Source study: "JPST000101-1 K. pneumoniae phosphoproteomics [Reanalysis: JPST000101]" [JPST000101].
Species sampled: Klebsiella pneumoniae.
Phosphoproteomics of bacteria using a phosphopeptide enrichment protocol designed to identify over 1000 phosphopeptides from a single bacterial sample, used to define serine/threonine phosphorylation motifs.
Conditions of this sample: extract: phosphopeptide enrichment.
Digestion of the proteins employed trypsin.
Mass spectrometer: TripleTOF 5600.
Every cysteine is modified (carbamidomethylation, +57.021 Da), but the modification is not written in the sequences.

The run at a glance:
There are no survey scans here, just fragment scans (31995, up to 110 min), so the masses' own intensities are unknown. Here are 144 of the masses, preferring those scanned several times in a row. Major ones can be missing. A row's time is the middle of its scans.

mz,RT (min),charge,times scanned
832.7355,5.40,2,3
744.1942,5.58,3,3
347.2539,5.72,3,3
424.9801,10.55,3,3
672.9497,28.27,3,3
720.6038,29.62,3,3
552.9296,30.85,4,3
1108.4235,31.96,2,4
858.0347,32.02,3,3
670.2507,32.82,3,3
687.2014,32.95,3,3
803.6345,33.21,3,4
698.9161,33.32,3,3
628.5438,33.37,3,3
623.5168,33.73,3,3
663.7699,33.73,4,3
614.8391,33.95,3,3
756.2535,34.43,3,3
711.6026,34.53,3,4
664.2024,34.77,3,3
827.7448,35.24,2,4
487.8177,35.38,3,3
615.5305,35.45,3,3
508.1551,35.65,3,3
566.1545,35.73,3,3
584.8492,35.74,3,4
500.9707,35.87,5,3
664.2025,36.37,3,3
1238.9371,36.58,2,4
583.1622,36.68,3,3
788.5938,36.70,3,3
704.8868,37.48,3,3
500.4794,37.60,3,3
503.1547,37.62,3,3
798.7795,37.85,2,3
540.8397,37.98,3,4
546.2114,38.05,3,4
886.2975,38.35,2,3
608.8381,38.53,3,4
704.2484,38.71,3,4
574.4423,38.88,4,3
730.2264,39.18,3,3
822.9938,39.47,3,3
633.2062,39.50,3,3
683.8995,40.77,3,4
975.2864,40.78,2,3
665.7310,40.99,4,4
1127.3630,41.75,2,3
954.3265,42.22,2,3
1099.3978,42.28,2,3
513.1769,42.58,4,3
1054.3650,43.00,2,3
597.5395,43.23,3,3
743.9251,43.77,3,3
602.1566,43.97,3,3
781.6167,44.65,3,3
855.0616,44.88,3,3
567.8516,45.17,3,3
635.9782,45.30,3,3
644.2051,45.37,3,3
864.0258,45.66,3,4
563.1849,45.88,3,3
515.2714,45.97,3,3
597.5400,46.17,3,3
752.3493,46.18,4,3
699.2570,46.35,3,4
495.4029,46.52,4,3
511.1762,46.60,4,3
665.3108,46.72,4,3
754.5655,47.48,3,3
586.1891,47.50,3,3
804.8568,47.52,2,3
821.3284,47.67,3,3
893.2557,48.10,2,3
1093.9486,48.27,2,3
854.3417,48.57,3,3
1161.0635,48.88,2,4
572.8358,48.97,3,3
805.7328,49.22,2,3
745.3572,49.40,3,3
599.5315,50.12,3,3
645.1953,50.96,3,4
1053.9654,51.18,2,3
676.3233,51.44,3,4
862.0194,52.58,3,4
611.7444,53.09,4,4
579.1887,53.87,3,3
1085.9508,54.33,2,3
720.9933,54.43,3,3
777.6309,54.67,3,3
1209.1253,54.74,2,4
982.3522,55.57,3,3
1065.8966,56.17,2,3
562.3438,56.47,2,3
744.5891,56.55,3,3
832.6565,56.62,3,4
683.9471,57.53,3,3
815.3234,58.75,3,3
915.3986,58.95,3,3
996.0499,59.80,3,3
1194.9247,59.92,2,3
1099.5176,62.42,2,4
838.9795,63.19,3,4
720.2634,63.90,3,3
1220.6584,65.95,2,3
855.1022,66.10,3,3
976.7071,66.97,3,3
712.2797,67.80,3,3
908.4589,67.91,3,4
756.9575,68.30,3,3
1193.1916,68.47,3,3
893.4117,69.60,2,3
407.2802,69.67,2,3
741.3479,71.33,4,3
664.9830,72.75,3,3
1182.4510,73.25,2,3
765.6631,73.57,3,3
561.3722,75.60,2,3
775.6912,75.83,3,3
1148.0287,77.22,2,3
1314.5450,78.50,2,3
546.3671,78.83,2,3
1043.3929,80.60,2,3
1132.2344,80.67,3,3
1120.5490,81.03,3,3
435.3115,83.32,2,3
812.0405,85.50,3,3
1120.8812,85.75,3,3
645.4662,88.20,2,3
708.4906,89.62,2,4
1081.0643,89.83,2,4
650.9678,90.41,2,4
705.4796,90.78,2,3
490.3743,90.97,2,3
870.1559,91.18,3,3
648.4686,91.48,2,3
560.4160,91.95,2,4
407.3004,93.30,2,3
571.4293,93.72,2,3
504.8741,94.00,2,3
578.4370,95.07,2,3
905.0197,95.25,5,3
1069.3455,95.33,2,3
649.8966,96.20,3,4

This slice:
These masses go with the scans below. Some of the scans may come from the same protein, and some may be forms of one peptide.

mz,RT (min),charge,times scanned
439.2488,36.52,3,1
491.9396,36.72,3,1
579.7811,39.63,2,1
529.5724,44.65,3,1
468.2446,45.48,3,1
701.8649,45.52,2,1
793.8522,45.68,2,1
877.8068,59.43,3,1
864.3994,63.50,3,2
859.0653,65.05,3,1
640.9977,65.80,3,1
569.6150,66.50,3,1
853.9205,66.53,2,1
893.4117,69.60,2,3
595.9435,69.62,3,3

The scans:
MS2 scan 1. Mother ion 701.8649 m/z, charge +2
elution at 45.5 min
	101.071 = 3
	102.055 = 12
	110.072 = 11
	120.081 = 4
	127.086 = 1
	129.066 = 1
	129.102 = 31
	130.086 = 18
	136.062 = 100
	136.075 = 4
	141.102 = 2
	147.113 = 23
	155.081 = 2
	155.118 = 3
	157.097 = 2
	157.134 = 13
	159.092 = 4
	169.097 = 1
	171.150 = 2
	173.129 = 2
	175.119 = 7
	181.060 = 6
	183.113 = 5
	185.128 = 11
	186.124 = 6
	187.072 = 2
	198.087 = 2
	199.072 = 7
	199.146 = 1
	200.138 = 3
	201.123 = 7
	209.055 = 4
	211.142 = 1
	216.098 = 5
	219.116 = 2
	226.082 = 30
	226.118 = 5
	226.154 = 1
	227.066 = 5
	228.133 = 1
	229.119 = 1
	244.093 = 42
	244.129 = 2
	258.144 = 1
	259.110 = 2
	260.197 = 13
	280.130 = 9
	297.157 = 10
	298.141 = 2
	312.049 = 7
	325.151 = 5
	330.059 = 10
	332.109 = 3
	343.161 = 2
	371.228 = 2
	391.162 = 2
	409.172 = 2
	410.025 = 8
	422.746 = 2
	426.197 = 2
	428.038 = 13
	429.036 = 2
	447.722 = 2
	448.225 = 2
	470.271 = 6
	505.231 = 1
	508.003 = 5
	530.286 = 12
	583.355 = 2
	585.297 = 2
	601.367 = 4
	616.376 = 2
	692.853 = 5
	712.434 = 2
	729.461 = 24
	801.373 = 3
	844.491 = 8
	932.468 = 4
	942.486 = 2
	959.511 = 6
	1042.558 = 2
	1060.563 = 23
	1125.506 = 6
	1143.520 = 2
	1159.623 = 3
Interpreted peaks: y1 (147.11) | y2 (260.20) | y5 (616.38) | y6 (729.46) | y7 (844.49) | y7^2 (422.75) | y8 (959.51) | y9 (1060.56) | y10 (1159.62) | b2 (244.09) | b3 (343.16) | b10 (1143.52) | y1-H2O (129.10) | y1-NH3 (130.09) | y3-H2O (371.23) | y6-NH3 (712.43) | y8-NH3 (942.49) | y9-H2O (1042.56) | b2-H2O (226.08) | b2-NH3 (227.07) | b3-H2O (325.15) | b4-H2O (426.20) | b10-H2O (1125.51) | a1 (102.06) | a2 (216.10) | precursor-H2O^2 (692.85) | internal-TDD (332.11) | internal-LRAE (470.27)
Proposed peptide: ENVTDDLRAELK
Assignment confidence: confident

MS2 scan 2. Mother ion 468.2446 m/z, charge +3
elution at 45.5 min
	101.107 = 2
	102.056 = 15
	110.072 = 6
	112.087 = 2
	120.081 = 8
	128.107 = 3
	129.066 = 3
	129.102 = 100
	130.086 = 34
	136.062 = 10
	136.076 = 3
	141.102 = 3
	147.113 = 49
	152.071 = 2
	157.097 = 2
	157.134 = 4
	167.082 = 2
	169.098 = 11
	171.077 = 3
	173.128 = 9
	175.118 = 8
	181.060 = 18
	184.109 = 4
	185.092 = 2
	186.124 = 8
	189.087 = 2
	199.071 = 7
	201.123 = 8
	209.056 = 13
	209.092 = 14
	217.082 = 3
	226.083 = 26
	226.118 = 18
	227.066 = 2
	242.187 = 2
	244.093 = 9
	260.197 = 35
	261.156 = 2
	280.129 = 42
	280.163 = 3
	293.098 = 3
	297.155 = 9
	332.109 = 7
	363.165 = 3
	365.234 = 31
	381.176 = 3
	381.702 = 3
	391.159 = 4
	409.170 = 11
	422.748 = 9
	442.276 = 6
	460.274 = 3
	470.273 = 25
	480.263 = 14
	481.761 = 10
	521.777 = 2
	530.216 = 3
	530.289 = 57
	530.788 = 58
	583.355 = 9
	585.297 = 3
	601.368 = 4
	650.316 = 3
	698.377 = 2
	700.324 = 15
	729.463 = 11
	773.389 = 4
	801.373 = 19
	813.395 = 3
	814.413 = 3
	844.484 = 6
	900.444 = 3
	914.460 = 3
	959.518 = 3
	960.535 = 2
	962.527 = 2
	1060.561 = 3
The same neutral mass as scan 1, in a different charge state and at about the same time. Recurring here: scan 1's b2, y1, y2, y6, y7, y7^2, y8 and y9.
Interpreted peaks: y1 (147.11) | y2 (260.20) | y4 (460.27) | y6 (729.46) | y6^2 (365.23) | y7 (844.48) | y7^2 (422.75) | y8 (959.52) | y8^2 (480.26) | y9 (1060.56) | y9^2 (530.79) | b2 (244.09) | y1-H2O (129.10) | y1-NH3 (130.09) | y2-H2O (242.19) | y9-H2O^2 (521.78) | b2-H2O (226.08) | b2-NH3 (227.07) | a1 (102.06) | internal-TDD (332.11) | internal-LRAE (470.27) | immonium K (101.11) | immonium R-NH3 (112.09)
Proposed peptide: ENVTDDLRAELK
Assignment confidence: confident

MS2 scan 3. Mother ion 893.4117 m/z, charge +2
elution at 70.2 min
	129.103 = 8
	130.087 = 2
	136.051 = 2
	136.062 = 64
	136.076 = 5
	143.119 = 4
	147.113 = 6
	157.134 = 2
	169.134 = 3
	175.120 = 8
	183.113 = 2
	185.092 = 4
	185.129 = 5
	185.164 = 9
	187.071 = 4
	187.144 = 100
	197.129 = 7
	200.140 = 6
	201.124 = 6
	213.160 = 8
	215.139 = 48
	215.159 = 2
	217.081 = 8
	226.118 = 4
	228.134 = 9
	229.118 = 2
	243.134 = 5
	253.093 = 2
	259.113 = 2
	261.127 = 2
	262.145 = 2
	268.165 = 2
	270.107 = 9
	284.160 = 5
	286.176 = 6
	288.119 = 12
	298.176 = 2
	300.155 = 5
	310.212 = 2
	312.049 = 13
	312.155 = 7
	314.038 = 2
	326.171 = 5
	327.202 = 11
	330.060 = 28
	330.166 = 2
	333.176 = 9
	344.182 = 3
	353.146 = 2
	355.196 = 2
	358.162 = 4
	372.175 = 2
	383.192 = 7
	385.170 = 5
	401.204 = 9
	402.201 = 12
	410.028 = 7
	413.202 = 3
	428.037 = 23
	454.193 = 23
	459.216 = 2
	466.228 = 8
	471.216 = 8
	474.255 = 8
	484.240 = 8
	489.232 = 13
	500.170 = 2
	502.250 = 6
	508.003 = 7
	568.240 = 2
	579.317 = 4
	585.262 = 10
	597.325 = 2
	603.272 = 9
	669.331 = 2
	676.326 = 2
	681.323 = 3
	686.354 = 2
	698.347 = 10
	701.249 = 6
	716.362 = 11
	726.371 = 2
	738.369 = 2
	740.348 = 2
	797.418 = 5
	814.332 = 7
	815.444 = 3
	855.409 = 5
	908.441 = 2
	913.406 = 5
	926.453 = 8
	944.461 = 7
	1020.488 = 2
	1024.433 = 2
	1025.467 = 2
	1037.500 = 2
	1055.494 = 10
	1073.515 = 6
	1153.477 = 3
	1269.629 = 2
Interpreted peaks: y1 (147.11) | y3 (333.18) | y4 (500.17) | y6 (701.25) | y7 (814.33) | y8 (913.41) | b2 (215.14) | b3 (286.18) | b4 (401.20) | b5 (502.25) | y1-H2O (129.10) | y1-NH3 (130.09) | y4-H3PO4 (402.20) | y5-H3PO4 (489.23) | y6-H3PO4 (603.27) | y7-H3PO4 (716.36) | y9-H3PO4 (944.46) | y9-H2O (1024.43) | y10-H3PO4 (1073.52) | y10-H2O (1153.48) | b2-H2O (197.13) | b3-H2O (268.17) | b4-H2O (383.19) | b5-H2O (484.24) | b6-H2O (597.33) | b7-H2O (726.37) | b8-H2O (855.41) | b12-NH3 (1269.63) | a2 (187.14) | a5 (474.26) | internal-LA-CO (157.13) | internal-LA (185.13) | internal-VL-CO (185.16) | internal-AD (187.07) | internal-LN-CO (200.14) | internal-EV-CO (201.12) | internal-VL (213.16) | internal-DT (217.08) | internal-LN (228.13) | internal-EV (229.12) | internal-LE (243.13) | internal-ADT-H2O (270.11) | internal-ADT (288.12) | internal-LAD (300.16) | internal-DTL-H2O (312.16) | internal-TLE-H2O (326.17) | internal-VLN (327.20) | internal-DTL (330.17) | internal-TLE (344.18) | internal-EEV (358.16) | internal-LEE (372.18)
Proposed peptide: TLADTLEEVLNSS[+79.9663]ADK
Assignment confidence: probable

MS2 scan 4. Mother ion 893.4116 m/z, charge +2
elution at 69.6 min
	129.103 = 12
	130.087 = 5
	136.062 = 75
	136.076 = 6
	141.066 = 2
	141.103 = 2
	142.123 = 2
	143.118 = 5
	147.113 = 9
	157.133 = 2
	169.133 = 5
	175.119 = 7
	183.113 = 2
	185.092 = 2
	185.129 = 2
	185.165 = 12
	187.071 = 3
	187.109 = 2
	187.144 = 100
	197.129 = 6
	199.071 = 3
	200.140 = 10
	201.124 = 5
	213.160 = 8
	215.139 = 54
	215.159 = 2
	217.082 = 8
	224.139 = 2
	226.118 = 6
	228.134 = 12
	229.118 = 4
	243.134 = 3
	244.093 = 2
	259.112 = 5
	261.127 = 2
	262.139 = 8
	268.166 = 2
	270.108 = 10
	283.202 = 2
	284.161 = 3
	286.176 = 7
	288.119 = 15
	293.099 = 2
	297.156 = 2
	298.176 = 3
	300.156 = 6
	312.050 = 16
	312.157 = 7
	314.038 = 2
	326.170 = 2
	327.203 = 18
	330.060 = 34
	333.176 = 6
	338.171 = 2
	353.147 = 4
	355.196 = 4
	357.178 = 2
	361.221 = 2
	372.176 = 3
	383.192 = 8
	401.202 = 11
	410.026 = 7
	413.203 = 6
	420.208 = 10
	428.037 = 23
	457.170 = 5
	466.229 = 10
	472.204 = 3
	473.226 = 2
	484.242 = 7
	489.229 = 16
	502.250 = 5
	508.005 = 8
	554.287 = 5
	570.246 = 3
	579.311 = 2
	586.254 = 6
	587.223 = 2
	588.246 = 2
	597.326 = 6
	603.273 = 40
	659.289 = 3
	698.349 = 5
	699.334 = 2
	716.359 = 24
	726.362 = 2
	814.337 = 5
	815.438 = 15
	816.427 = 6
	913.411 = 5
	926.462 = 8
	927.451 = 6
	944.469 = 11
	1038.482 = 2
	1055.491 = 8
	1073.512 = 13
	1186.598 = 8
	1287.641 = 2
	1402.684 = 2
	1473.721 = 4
Same precursor as scan 3. A modification may sit on another residue here, which would move the fragments between the two sites. The peaks in common include scan 3's b2, b3, b4, b5, y1, y3, y7 and y8.
Interpreted peaks: y1 (147.11) | y2 (262.14) | y3 (333.18) | y4 (420.21) | y7 (814.34) | y8 (913.41) | y10^2 (586.25) | b2 (215.14) | b3 (286.18) | b4 (401.20) | b5 (502.25) | y1-H2O (129.10) | y1-NH3 (130.09) | y5-H3PO4 (489.23) | y6-H3PO4 (603.27) | y7-H3PO4 (716.36) | y9-H3PO4 (944.47) | y10-H3PO4 (1073.51) | y11-H3PO4 (1186.60) | y12-H3PO4 (1287.64) | b2-H2O (197.13) | b3-H2O (268.17) | b4-H2O (383.19) | b5-H2O (484.24) | b6-H2O (597.33) | b7-H2O (726.36) | a2 (187.14) | internal-LA-CO (157.13) | internal-LA (185.13) | internal-VL-CO (185.17) | internal-AD (187.07) | internal-DT-H2O (199.07) | internal-LN-CO (200.14) | internal-EV-CO (201.12) | internal-VL (213.16) | internal-DT (217.08) | internal-LN (228.13) | internal-EV (229.12) | internal-LE (243.13) | internal-ADT-H2O (270.11) | internal-ADT (288.12) | internal-LAD (300.16) | internal-VLN (327.20) | internal-LEE (372.18) | internal-TLEE (473.23)
Proposed peptide: TLADTLEEVLNS[+79.9663]SADK
Assignment confidence: probable

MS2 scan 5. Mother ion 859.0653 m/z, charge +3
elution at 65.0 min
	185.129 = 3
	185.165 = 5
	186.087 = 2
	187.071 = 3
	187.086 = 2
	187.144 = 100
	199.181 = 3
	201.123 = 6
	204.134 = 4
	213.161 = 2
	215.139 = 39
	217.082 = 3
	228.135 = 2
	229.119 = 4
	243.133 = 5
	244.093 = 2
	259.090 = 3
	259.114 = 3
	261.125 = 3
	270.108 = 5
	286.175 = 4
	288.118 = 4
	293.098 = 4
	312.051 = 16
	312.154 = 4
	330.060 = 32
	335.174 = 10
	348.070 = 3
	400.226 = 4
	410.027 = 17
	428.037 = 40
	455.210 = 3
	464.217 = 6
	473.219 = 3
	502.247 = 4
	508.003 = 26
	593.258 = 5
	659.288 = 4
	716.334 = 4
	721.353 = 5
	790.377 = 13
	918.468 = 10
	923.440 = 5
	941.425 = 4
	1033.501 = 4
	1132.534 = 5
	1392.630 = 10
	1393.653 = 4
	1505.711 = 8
Compared with scan 3, this peptide measures about 789.37 Da heavier. Shared peaks include scan 3's b2, b3 and b5.
Interpreted peaks: y2 (204.13) | y3 (335.17) | y4 (464.22) | y5 (593.26) | y6 (721.35) | b2 (215.14) | b3 (286.18) | b5 (502.25) | y7-H3PO4 (790.38) | y8-H3PO4 (918.47) | y9-H3PO4 (1033.50) | y13-H3PO4 (1392.63) | y14-H3PO4 (1505.71) | a2 (187.14) | internal-LA (185.13) | internal-VL-CO (185.17) | internal-AD (187.07) | internal-EV-CO (201.12) | internal-VL (213.16) | internal-DT (217.08) | internal-LN (228.14) | internal-EV (229.12) | internal-LE (243.13) | internal-EE (259.09) | internal-ADT-H2O (270.11) | internal-ADT (288.12)
Proposed peptide: TLADTLEEVLNSSADKS[+79.9663]KEEMGK
Assignment confidence: probable

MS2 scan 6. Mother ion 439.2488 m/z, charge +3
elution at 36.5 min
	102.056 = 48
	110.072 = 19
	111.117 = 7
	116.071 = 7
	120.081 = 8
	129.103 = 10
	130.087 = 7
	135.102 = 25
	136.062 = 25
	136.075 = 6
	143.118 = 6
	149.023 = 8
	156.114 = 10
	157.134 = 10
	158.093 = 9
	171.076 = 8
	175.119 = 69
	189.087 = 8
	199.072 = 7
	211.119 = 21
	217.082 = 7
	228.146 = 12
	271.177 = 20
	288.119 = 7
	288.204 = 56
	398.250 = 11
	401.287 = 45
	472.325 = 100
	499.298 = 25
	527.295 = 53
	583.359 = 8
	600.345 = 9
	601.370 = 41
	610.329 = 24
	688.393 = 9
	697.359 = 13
Interpreted peaks: y1 (175.12) | y2 (288.20) | y3 (401.29) | y4 (472.33) | y5 (601.37) | y6 (688.39) | b2 (228.15) | b4 (398.25) | b5 (527.30) | y1-NH3 (158.09) | y2-NH3 (271.18) | y5-H2O (583.36) | b2-NH3 (211.12) | b6-H2O (610.33) | b7-H2O (697.36) | a5 (499.30) | internal-TS-H2O (171.08) | internal-TS (189.09) | internal-SE-H2O (199.07) | internal-SE (217.08) | internal-GET (288.12) | immonium E (102.06)
Proposed peptide: ARLGETSEAILR
Assignment confidence: confident

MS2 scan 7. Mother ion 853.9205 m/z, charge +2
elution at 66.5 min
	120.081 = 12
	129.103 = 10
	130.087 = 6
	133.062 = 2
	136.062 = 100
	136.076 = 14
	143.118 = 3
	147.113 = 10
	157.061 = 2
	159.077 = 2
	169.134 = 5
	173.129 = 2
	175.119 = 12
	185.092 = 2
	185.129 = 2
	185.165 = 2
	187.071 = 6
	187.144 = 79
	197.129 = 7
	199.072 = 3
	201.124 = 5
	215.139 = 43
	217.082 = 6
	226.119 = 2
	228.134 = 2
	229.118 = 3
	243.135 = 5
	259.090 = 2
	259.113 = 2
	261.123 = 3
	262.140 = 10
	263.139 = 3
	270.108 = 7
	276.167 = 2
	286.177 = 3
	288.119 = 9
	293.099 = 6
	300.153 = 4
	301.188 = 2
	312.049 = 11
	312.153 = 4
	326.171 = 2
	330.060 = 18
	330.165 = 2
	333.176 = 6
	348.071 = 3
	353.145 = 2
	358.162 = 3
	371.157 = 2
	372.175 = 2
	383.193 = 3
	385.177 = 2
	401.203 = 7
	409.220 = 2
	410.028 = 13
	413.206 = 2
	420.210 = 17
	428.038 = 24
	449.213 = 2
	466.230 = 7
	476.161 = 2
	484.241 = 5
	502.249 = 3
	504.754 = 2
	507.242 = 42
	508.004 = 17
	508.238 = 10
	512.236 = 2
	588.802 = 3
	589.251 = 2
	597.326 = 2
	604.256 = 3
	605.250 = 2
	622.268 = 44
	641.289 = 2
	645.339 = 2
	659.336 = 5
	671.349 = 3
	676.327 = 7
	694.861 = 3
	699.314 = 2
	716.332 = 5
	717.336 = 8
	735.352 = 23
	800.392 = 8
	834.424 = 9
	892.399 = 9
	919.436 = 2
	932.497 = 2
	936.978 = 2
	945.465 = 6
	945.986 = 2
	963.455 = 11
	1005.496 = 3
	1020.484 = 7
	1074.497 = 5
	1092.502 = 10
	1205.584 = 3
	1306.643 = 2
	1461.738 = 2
Against scan 4, this peptide measures about 78.98 Da lighter. Shared peaks include scan 4's b2, b3, b4, b5, y1, y2, y3 and y4. Shifted by that mass: scan 4's y7 to 735.35, y8 to 834.42.
Interpreted peaks: y1 (147.11) | y2 (262.14) | y3 (333.18) | y4 (420.21) | y5 (507.24) | y6 (622.27) | y7 (735.35) | y8 (834.42) | y9 (963.46) | y10 (1092.50) | y11 (1205.58) | y12 (1306.64) | b2 (215.14) | b3 (286.18) | b4 (401.20) | b5 (502.25) | y1-H2O (129.10) | y1-NH3 (130.09) | y6-H2O (604.26) | y6-NH3 (605.25) | y7-H2O (717.34) | y9-H2O (945.47) | y10-H2O (1074.50) | b2-H2O (197.13) | b4-H2O (383.19) | b5-H2O (484.24) | b6-H2O (597.33) | a2 (187.14) | internal-SA (159.08) | internal-LA (185.13) | internal-AD (187.07) | internal-DT-H2O (199.07) | internal-EV-CO (201.12) | internal-DT (217.08) | internal-EV (229.12) | internal-LE (243.14) | internal-ADT-H2O (270.11) | internal-ADT (288.12) | internal-LAD (300.15) | internal-DTL-H2O (312.15) | internal-DTL (330.17) | internal-EEV (358.16) | internal-LEE (372.18)
Proposed peptide: TLADTLEEVLN[+0.9840]SSADK
Assignment confidence: confident

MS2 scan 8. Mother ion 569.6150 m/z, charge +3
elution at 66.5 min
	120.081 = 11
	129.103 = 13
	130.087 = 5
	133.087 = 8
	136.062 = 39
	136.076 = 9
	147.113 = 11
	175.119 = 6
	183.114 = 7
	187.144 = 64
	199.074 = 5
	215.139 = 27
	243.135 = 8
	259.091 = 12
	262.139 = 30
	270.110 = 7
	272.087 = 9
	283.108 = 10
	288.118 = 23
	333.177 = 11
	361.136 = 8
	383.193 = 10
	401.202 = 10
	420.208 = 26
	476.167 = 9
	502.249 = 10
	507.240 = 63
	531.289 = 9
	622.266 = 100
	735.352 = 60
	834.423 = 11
Same neutral mass as scan 7, in a different charge state and at about the same time. Recurring here: scan 7's y1, y2, y3, y4, y5, y6, y7 and y8.
Interpreted peaks: y1 (147.11) | y2 (262.14) | y3 (333.18) | y4 (420.21) | y5 (507.24) | y6 (622.27) | y7 (735.35) | y8 (834.42) | b2 (215.14) | b4 (401.20) | b5 (502.25) | y1-H2O (129.10) | y1-NH3 (130.09) | b4-H2O (383.19) | a2 (187.14) | internal-LE (243.14) | internal-EE (259.09) | internal-ADT-H2O (270.11) | internal-ADT (288.12) | internal-N[+0.9840]SSA (361.14)
Proposed peptide: TLADTLEEVLN[+0.9840]SSADK
Assignment confidence: confident

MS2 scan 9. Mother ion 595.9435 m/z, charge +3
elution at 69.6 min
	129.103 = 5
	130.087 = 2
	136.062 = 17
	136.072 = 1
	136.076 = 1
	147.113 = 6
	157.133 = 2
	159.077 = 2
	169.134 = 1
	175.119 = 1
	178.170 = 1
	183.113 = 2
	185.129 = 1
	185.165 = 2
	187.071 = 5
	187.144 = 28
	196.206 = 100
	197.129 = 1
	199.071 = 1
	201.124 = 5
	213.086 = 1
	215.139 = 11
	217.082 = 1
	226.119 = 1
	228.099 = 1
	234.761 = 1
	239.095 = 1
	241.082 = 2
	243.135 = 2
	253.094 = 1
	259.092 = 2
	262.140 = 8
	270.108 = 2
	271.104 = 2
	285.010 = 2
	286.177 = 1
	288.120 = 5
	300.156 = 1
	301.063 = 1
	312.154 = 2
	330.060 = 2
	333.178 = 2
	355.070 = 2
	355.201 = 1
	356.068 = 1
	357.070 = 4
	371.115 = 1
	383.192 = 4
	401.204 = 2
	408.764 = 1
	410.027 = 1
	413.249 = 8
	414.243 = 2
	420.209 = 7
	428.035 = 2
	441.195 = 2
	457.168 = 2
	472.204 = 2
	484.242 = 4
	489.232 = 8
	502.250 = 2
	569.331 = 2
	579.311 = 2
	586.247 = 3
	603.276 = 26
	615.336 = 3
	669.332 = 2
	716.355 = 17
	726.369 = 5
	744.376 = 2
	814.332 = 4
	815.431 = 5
The same neutral mass as scan 4, in a different charge state and at about the same time. The peaks in common include scan 4's b4, b5, y1, y2, y3, y4, y7 and y10^2.
Interpreted peaks: y1 (147.11) | y2 (262.14) | y3 (333.18) | y4 (420.21) | y7 (814.33) | y10^2 (586.25) | b2 (215.14) | b3 (286.18) | b4 (401.20) | b5 (502.25) | b6 (615.34) | b7 (744.38) | y1-H2O (129.10) | y1-NH3 (130.09) | y5-H3PO4 (489.23) | y6-H3PO4 (603.28) | y7-H3PO4 (716.36) | y8-H3PO4 (815.43) | b2-H2O (197.13) | b4-H2O (383.19) | b5-H2O (484.24) | b7-H2O (726.37) | a2 (187.14) | internal-LA-CO (157.13) | internal-SA (159.08) | internal-LA (185.13) | internal-AD (187.07) | internal-DT-H2O (199.07) | internal-DT (217.08) | internal-EE-H2O (241.08) | internal-LE (243.14) | internal-EE (259.09) | internal-ADT-H2O (270.11) | internal-ADT (288.12) | internal-LAD (300.16)
Proposed peptide: TLADTLEEVLNS[+79.9663]SADK
Assignment confidence: probable

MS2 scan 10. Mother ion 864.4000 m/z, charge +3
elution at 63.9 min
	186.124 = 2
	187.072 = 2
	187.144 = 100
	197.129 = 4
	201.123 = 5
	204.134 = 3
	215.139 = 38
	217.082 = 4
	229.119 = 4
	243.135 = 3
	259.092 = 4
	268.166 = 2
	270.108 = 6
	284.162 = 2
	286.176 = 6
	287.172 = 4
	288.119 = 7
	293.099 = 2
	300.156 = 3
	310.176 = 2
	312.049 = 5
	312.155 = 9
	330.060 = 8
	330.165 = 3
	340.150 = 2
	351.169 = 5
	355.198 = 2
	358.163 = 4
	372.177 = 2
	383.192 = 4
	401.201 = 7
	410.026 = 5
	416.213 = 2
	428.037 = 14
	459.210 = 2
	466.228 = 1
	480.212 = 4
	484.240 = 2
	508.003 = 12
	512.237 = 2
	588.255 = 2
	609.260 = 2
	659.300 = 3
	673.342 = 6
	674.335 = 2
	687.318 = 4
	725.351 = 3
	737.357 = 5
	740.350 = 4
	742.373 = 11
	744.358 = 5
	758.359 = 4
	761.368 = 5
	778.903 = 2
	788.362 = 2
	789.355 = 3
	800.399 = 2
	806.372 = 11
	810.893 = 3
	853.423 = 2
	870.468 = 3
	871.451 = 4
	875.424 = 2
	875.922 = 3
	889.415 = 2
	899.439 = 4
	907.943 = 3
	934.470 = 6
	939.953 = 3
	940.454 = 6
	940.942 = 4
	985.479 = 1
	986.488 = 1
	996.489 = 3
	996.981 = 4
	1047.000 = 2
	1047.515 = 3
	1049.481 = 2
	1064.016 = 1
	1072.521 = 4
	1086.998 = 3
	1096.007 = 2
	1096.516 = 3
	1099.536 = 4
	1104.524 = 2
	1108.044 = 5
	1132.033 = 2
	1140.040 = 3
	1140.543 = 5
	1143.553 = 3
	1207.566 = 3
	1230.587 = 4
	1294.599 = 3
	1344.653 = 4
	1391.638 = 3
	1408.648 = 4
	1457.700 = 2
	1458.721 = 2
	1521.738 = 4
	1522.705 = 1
Compared with scan 5, the neutral mass is about 16.00 Da heavier. Recurring here: scan 5's b2, b3 and y2. Moved by the same mass: scan 5's y3 to 351.17, y4 to 480.21, y5 to 609.26, y6 to 737.36.
Interpreted peaks: y2 (204.13) | y3 (351.17) | y4 (480.21) | y5 (609.26) | y6 (737.36) | y19^2 (1096.01) | b2 (215.14) | b3 (286.18) | b4 (401.20) | y2-H2O (186.12) | y3-CH4SO (287.17) | y4-CH4SO (416.21) | y7-H3PO4 (806.37) | y8-H3PO4 (934.47) | y9-H3PO4 (1049.48) | y11-H3PO4 (1207.57) | y12-H3PO4 (1294.60) | y13-H3PO4 (1408.65) | y14-H3PO4 (1521.74) | y14-H3PO4^2 (761.37) | y15-H3PO4^2 (810.89) | y16-H3PO4^2 (875.42) | y17-H3PO4^2 (939.95) | y18-H3PO4^2 (996.49) | y19-H3PO4^2 (1047.00) | y19-H2O^2 (1087.00) | y20-H3PO4^2 (1104.52) | y21-H3PO4^2 (1140.04) | b2-H2O (197.13) | b3-H2O (268.17) | b4-H2O (383.19) | b5-H2O (484.24) | a2 (187.14) | internal-AD (187.07) | internal-EV-CO (201.12) | internal-DT (217.08) | internal-EV (229.12) | internal-LE (243.14) | internal-EE (259.09) | internal-ADT-H2O (270.11) | internal-ADT (288.12) | internal-LAD (300.16) | internal-DTL-H2O (312.16) | internal-DTL (330.17) | internal-EEV-H2O (340.15) | internal-EEV (358.16) | internal-LEE (372.18) | internal-DTLE (459.21) | y16-H3PO4^2 13C (875.92) | y17-H3PO4^2 13C (940.45) | y19^2 13C (1096.52) | y21-H3PO4^2 13C (1140.54)
Proposed peptide: TLADTLEEVLNSSADKS[+79.9663]KEEM[+15.9949]GK
Assignment confidence: probable

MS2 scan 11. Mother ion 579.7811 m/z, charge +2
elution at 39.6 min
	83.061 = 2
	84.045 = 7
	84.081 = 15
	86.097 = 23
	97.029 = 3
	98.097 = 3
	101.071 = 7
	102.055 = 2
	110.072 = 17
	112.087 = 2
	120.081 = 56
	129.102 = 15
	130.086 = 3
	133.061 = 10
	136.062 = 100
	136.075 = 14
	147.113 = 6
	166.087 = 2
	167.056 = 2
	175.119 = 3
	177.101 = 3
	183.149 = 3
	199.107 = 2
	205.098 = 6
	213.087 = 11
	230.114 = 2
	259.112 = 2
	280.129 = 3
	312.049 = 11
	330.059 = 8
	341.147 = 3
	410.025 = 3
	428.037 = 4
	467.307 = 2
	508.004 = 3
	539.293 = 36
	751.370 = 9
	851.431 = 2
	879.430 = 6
Interpreted peaks: y2 (133.06) | y3 (280.13) | b5 (539.29) | b7 (751.37) | b8 (879.43) | a8 (851.43) | internal-PDQ (341.15) | immonium Q-NH3 (84.05) | immonium L/I (86.10) | immonium Q (101.07) | immonium R-NH3 (112.09) | immonium F (120.08)
Proposed peptide: RLGPDPDQFGG
Assignment confidence: probable

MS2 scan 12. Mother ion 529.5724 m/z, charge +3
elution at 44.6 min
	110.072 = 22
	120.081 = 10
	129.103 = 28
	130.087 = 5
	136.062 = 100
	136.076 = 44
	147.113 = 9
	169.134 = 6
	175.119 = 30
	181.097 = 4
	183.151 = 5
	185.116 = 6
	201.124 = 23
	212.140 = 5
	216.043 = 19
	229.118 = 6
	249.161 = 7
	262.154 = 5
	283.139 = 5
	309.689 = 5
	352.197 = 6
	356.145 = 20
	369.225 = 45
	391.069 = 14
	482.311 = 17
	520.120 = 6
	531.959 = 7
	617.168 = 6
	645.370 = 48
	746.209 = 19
Interpreted peaks: y1 (175.12) | y3 (369.23) | y3^2 (185.12) | y4 (482.31) | y5 (645.37) | b2 (391.07) | b4 (617.17) | b5 (746.21) | y3-NH3 (352.20) | internal-PEE (356.15) | immonium Y (136.08) | immonium Y(ph) (216.04)
Proposed peptide: M[+15.9949]Y[+79.9663]PEEPVYLPPR
Assignment confidence: confident

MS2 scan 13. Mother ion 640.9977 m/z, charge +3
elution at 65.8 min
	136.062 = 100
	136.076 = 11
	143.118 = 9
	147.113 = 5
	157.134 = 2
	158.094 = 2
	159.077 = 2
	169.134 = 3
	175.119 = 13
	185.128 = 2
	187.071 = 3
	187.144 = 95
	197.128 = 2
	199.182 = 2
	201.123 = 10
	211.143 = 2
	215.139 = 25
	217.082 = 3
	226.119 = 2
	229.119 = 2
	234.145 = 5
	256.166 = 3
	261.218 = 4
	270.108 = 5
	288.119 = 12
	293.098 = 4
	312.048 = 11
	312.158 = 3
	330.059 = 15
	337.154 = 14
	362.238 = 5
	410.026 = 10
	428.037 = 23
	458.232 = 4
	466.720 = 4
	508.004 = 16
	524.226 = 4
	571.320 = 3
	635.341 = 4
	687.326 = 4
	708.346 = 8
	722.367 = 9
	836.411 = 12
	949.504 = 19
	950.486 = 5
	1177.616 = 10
Against scan 3, this peptide measures about 135.16 Da heavier. Shared peaks include that scan's b2 and y1. Shifted by that mass: that scan's y4 to 635.34 (y6 here), y6 to 836.41 (y8 here), y7 to 949.50 (y9 here).
Interpreted peaks: y1 (147.11) | y2 (234.15) | y3 (362.24) | y6 (635.34) | y7 (722.37) | y8 (836.41) | y9 (949.50) | y11 (1177.62) | b2 (215.14) | b2-H2O (197.13) | a2 (187.14) | internal-ADT-H2O (270.11) | internal-ADT (288.12)
Proposed peptide: TLADTLEEVLNSSADKSK
Assignment confidence: confident

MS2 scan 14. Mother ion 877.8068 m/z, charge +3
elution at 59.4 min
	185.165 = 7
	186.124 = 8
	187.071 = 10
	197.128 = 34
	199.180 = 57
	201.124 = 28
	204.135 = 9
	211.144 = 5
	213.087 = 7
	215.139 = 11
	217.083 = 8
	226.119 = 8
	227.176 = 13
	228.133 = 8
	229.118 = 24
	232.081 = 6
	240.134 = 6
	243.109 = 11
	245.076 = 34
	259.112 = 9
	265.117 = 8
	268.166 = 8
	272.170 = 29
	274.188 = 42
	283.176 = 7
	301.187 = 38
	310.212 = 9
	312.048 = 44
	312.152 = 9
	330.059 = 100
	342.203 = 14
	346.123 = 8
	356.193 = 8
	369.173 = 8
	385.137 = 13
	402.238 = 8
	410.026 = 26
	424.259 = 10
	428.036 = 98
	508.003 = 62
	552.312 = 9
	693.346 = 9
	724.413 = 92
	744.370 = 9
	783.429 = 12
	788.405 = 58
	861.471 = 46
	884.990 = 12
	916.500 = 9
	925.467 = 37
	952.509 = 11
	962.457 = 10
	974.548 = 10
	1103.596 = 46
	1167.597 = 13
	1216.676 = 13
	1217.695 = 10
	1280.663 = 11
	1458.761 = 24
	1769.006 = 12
Interpreted peaks: y6 (788.41) | y7 (925.47) | y9 (1167.60) | y10 (1280.66) | y15^2 (916.50) | b2 (227.18) | b3 (342.20) | y6-CH4SO (724.41) | y7-CH4SO (861.47) | y8-CH4SO (974.55) | y9-CH4SO (1103.60) | y10-CH4SO (1216.68) | a2 (199.18)
Proposed peptide: LIDETGVAPVINQIELHPLM[+15.9949]QQR picked at isotope +1
Assignment confidence: probable

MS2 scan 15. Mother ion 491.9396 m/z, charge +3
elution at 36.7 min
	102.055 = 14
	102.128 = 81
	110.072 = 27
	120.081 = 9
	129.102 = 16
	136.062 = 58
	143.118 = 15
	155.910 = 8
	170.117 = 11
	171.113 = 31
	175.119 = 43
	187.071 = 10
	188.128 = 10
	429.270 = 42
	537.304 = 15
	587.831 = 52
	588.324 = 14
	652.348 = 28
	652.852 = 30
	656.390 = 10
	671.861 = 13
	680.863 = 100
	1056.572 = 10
Interpreted peaks: y1 (175.12) | y7^2 (429.27) | y9^2 (537.30) | y10^2 (587.83) | y11^2 (652.35) | y12^2 (680.86) | b2 (171.11) | y5-NH3 (656.39) | y9-NH3 (1056.57) | y12-H2O^2 (671.86) | a2 (143.12) | internal-GE (187.07) | immonium E (102.06) | y11^2 13C (652.85)
Proposed peptide: LGETSEAILRQTR
Assignment confidence: confident

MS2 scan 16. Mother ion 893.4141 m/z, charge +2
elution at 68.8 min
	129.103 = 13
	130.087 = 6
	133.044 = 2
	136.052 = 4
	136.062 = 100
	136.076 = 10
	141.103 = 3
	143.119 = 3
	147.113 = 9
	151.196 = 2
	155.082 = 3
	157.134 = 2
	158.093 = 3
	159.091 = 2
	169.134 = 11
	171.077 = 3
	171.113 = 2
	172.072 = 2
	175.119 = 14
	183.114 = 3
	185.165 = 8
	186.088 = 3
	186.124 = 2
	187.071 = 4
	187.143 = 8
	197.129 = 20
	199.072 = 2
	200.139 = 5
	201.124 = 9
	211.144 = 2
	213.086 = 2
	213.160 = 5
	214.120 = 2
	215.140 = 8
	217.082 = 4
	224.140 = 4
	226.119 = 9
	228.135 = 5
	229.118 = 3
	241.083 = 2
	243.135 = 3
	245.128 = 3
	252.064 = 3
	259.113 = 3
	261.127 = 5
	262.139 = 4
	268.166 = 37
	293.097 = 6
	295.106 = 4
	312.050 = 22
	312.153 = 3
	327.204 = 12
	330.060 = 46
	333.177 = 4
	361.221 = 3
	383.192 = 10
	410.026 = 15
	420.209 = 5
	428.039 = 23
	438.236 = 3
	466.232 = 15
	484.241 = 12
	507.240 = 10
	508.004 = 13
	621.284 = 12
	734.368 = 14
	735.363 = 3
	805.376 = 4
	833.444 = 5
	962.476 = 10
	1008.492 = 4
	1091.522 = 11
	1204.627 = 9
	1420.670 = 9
Same neutral mass as scan 9, at another charge. A modification may sit on another residue here, which would move the fragments between the two sites. Recurring here: that scan's y1, y2, y3 and y4.
Interpreted peaks: y1 (147.11) | y2 (262.14) | y3 (333.18) | y4 (420.21) | y5 (507.24) | y6 (621.28) | y7 (734.37) | y8 (833.44) | y9 (962.48) | y10 (1091.52) | y13 (1420.67) | b2 (295.11) | y1-H2O (129.10) | y1-NH3 (130.09) | b2-H3PO4 (197.13) | b3-H3PO4 (268.17) | b4-H3PO4 (383.19) | b5-H3PO4 (484.24) | internal-VLN (327.20)
Proposed peptide: T[+79.9663]LADTLEEVLNSSADK
Assignment confidence: confident

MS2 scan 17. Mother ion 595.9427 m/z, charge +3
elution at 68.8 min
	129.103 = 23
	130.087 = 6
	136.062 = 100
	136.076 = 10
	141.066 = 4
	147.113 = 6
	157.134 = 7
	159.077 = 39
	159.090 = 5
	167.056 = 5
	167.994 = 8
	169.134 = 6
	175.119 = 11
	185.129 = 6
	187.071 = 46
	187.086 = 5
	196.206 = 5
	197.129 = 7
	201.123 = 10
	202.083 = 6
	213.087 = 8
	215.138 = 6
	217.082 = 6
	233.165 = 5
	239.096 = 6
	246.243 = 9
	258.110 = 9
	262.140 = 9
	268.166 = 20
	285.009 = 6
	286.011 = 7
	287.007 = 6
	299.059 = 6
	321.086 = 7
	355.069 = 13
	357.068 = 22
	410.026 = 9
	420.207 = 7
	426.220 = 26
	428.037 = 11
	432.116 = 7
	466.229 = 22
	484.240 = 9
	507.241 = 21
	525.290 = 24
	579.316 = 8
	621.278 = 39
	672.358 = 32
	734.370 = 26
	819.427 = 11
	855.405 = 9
Same neutral mass as scan 4, at another charge. A modification may sit on another residue here, which would move the fragments between the two sites. Shared peaks include that scan's y1, y2 and y4.
Interpreted peaks: y1 (147.11) | y2 (262.14) | y4 (420.21) | y5 (507.24) | y6 (621.28) | y7 (734.37) | y1-H2O (129.10) | y1-NH3 (130.09) | b2-H3PO4 (197.13) | b3-H3PO4 (268.17) | b5-H3PO4 (484.24) | b8-H3PO4 (855.41)
Proposed peptide: T[+79.9663]LADTLEEVLNSSADK
Assignment confidence: possible
Other contenders: TLADT[+79.9663]LEEVLNSSADK - unlikely

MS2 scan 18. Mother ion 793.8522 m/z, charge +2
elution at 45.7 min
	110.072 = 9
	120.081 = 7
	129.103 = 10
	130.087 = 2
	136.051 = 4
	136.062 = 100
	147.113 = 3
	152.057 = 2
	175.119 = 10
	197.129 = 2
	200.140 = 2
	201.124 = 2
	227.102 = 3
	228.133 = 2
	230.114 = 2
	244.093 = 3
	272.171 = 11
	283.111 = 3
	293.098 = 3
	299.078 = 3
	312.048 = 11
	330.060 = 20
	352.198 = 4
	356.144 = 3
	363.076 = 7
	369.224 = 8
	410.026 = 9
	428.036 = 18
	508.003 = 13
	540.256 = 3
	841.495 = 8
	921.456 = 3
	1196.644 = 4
Interpreted peaks: y1 (175.12) | y2 (272.17) | y3 (369.22) | y7 (841.50) | y10 (1196.64) | y3-NH3 (352.20) | a2 (363.08)
Proposed peptide: M[+15.9949]Y[+79.9663]PEEPVYLPPR
Assignment confidence: probable

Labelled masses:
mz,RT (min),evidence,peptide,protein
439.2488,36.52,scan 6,ARLGETSEAILR,yqjD
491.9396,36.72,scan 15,LGETSEAILRQTR,yqjD
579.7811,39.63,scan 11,RLGPDPDQFGG,dkgA
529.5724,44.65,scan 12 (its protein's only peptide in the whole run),M[+15.9949]Y[+79.9663]PEEPVYLPPR,nuoI (rests on one peptide)
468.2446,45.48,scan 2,ENVTDDLRAELK,yqjD
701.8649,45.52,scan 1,ENVTDDLRAELK,yqjD
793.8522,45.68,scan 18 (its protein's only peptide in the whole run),M[+15.9949]Y[+79.9663]PEEPVYLPPR,nuoI (rests on one peptide)
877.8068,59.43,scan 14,LIDETGVAPVINQIELHPLM[+15.9949]QQR picked at isotope +1,dkgA
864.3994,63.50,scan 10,TLADTLEEVLNSSADKS[+79.9663]KEEM[+15.9949]GK,yqjD
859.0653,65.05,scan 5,TLADTLEEVLNSSADKS[+79.9663]KEEMGK,yqjD
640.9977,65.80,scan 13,TLADTLEEVLNSSADKSK,yqjD
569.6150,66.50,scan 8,TLADTLEEVLN[+0.9840]SSADK,yqjD
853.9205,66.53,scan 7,TLADTLEEVLN[+0.9840]SSADK,yqjD
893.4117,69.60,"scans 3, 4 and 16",T[+79.9663]LADTLEEVLNSSADK,yqjD
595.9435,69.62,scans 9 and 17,TLADTLEEVLNS[+79.9663]SADK,yqjD

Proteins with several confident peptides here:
- Scans 1, 2, 3, 4, 5, 6, 7, 8, 9, 10, 13, 15, 16 and 17: 6 peptides of DUF883 domain-containing protein (yqjD, A6TED7). These scans cover residues 4-38 and 52-66 of its 101 residues.
- Scans 11 and 14: 2 peptides of 2,5-didehydrogluconate reductase DkgA (dkgA, A0A0W8AWC7). These scans cover residues 148-170 and 265-275 of its 275 residues.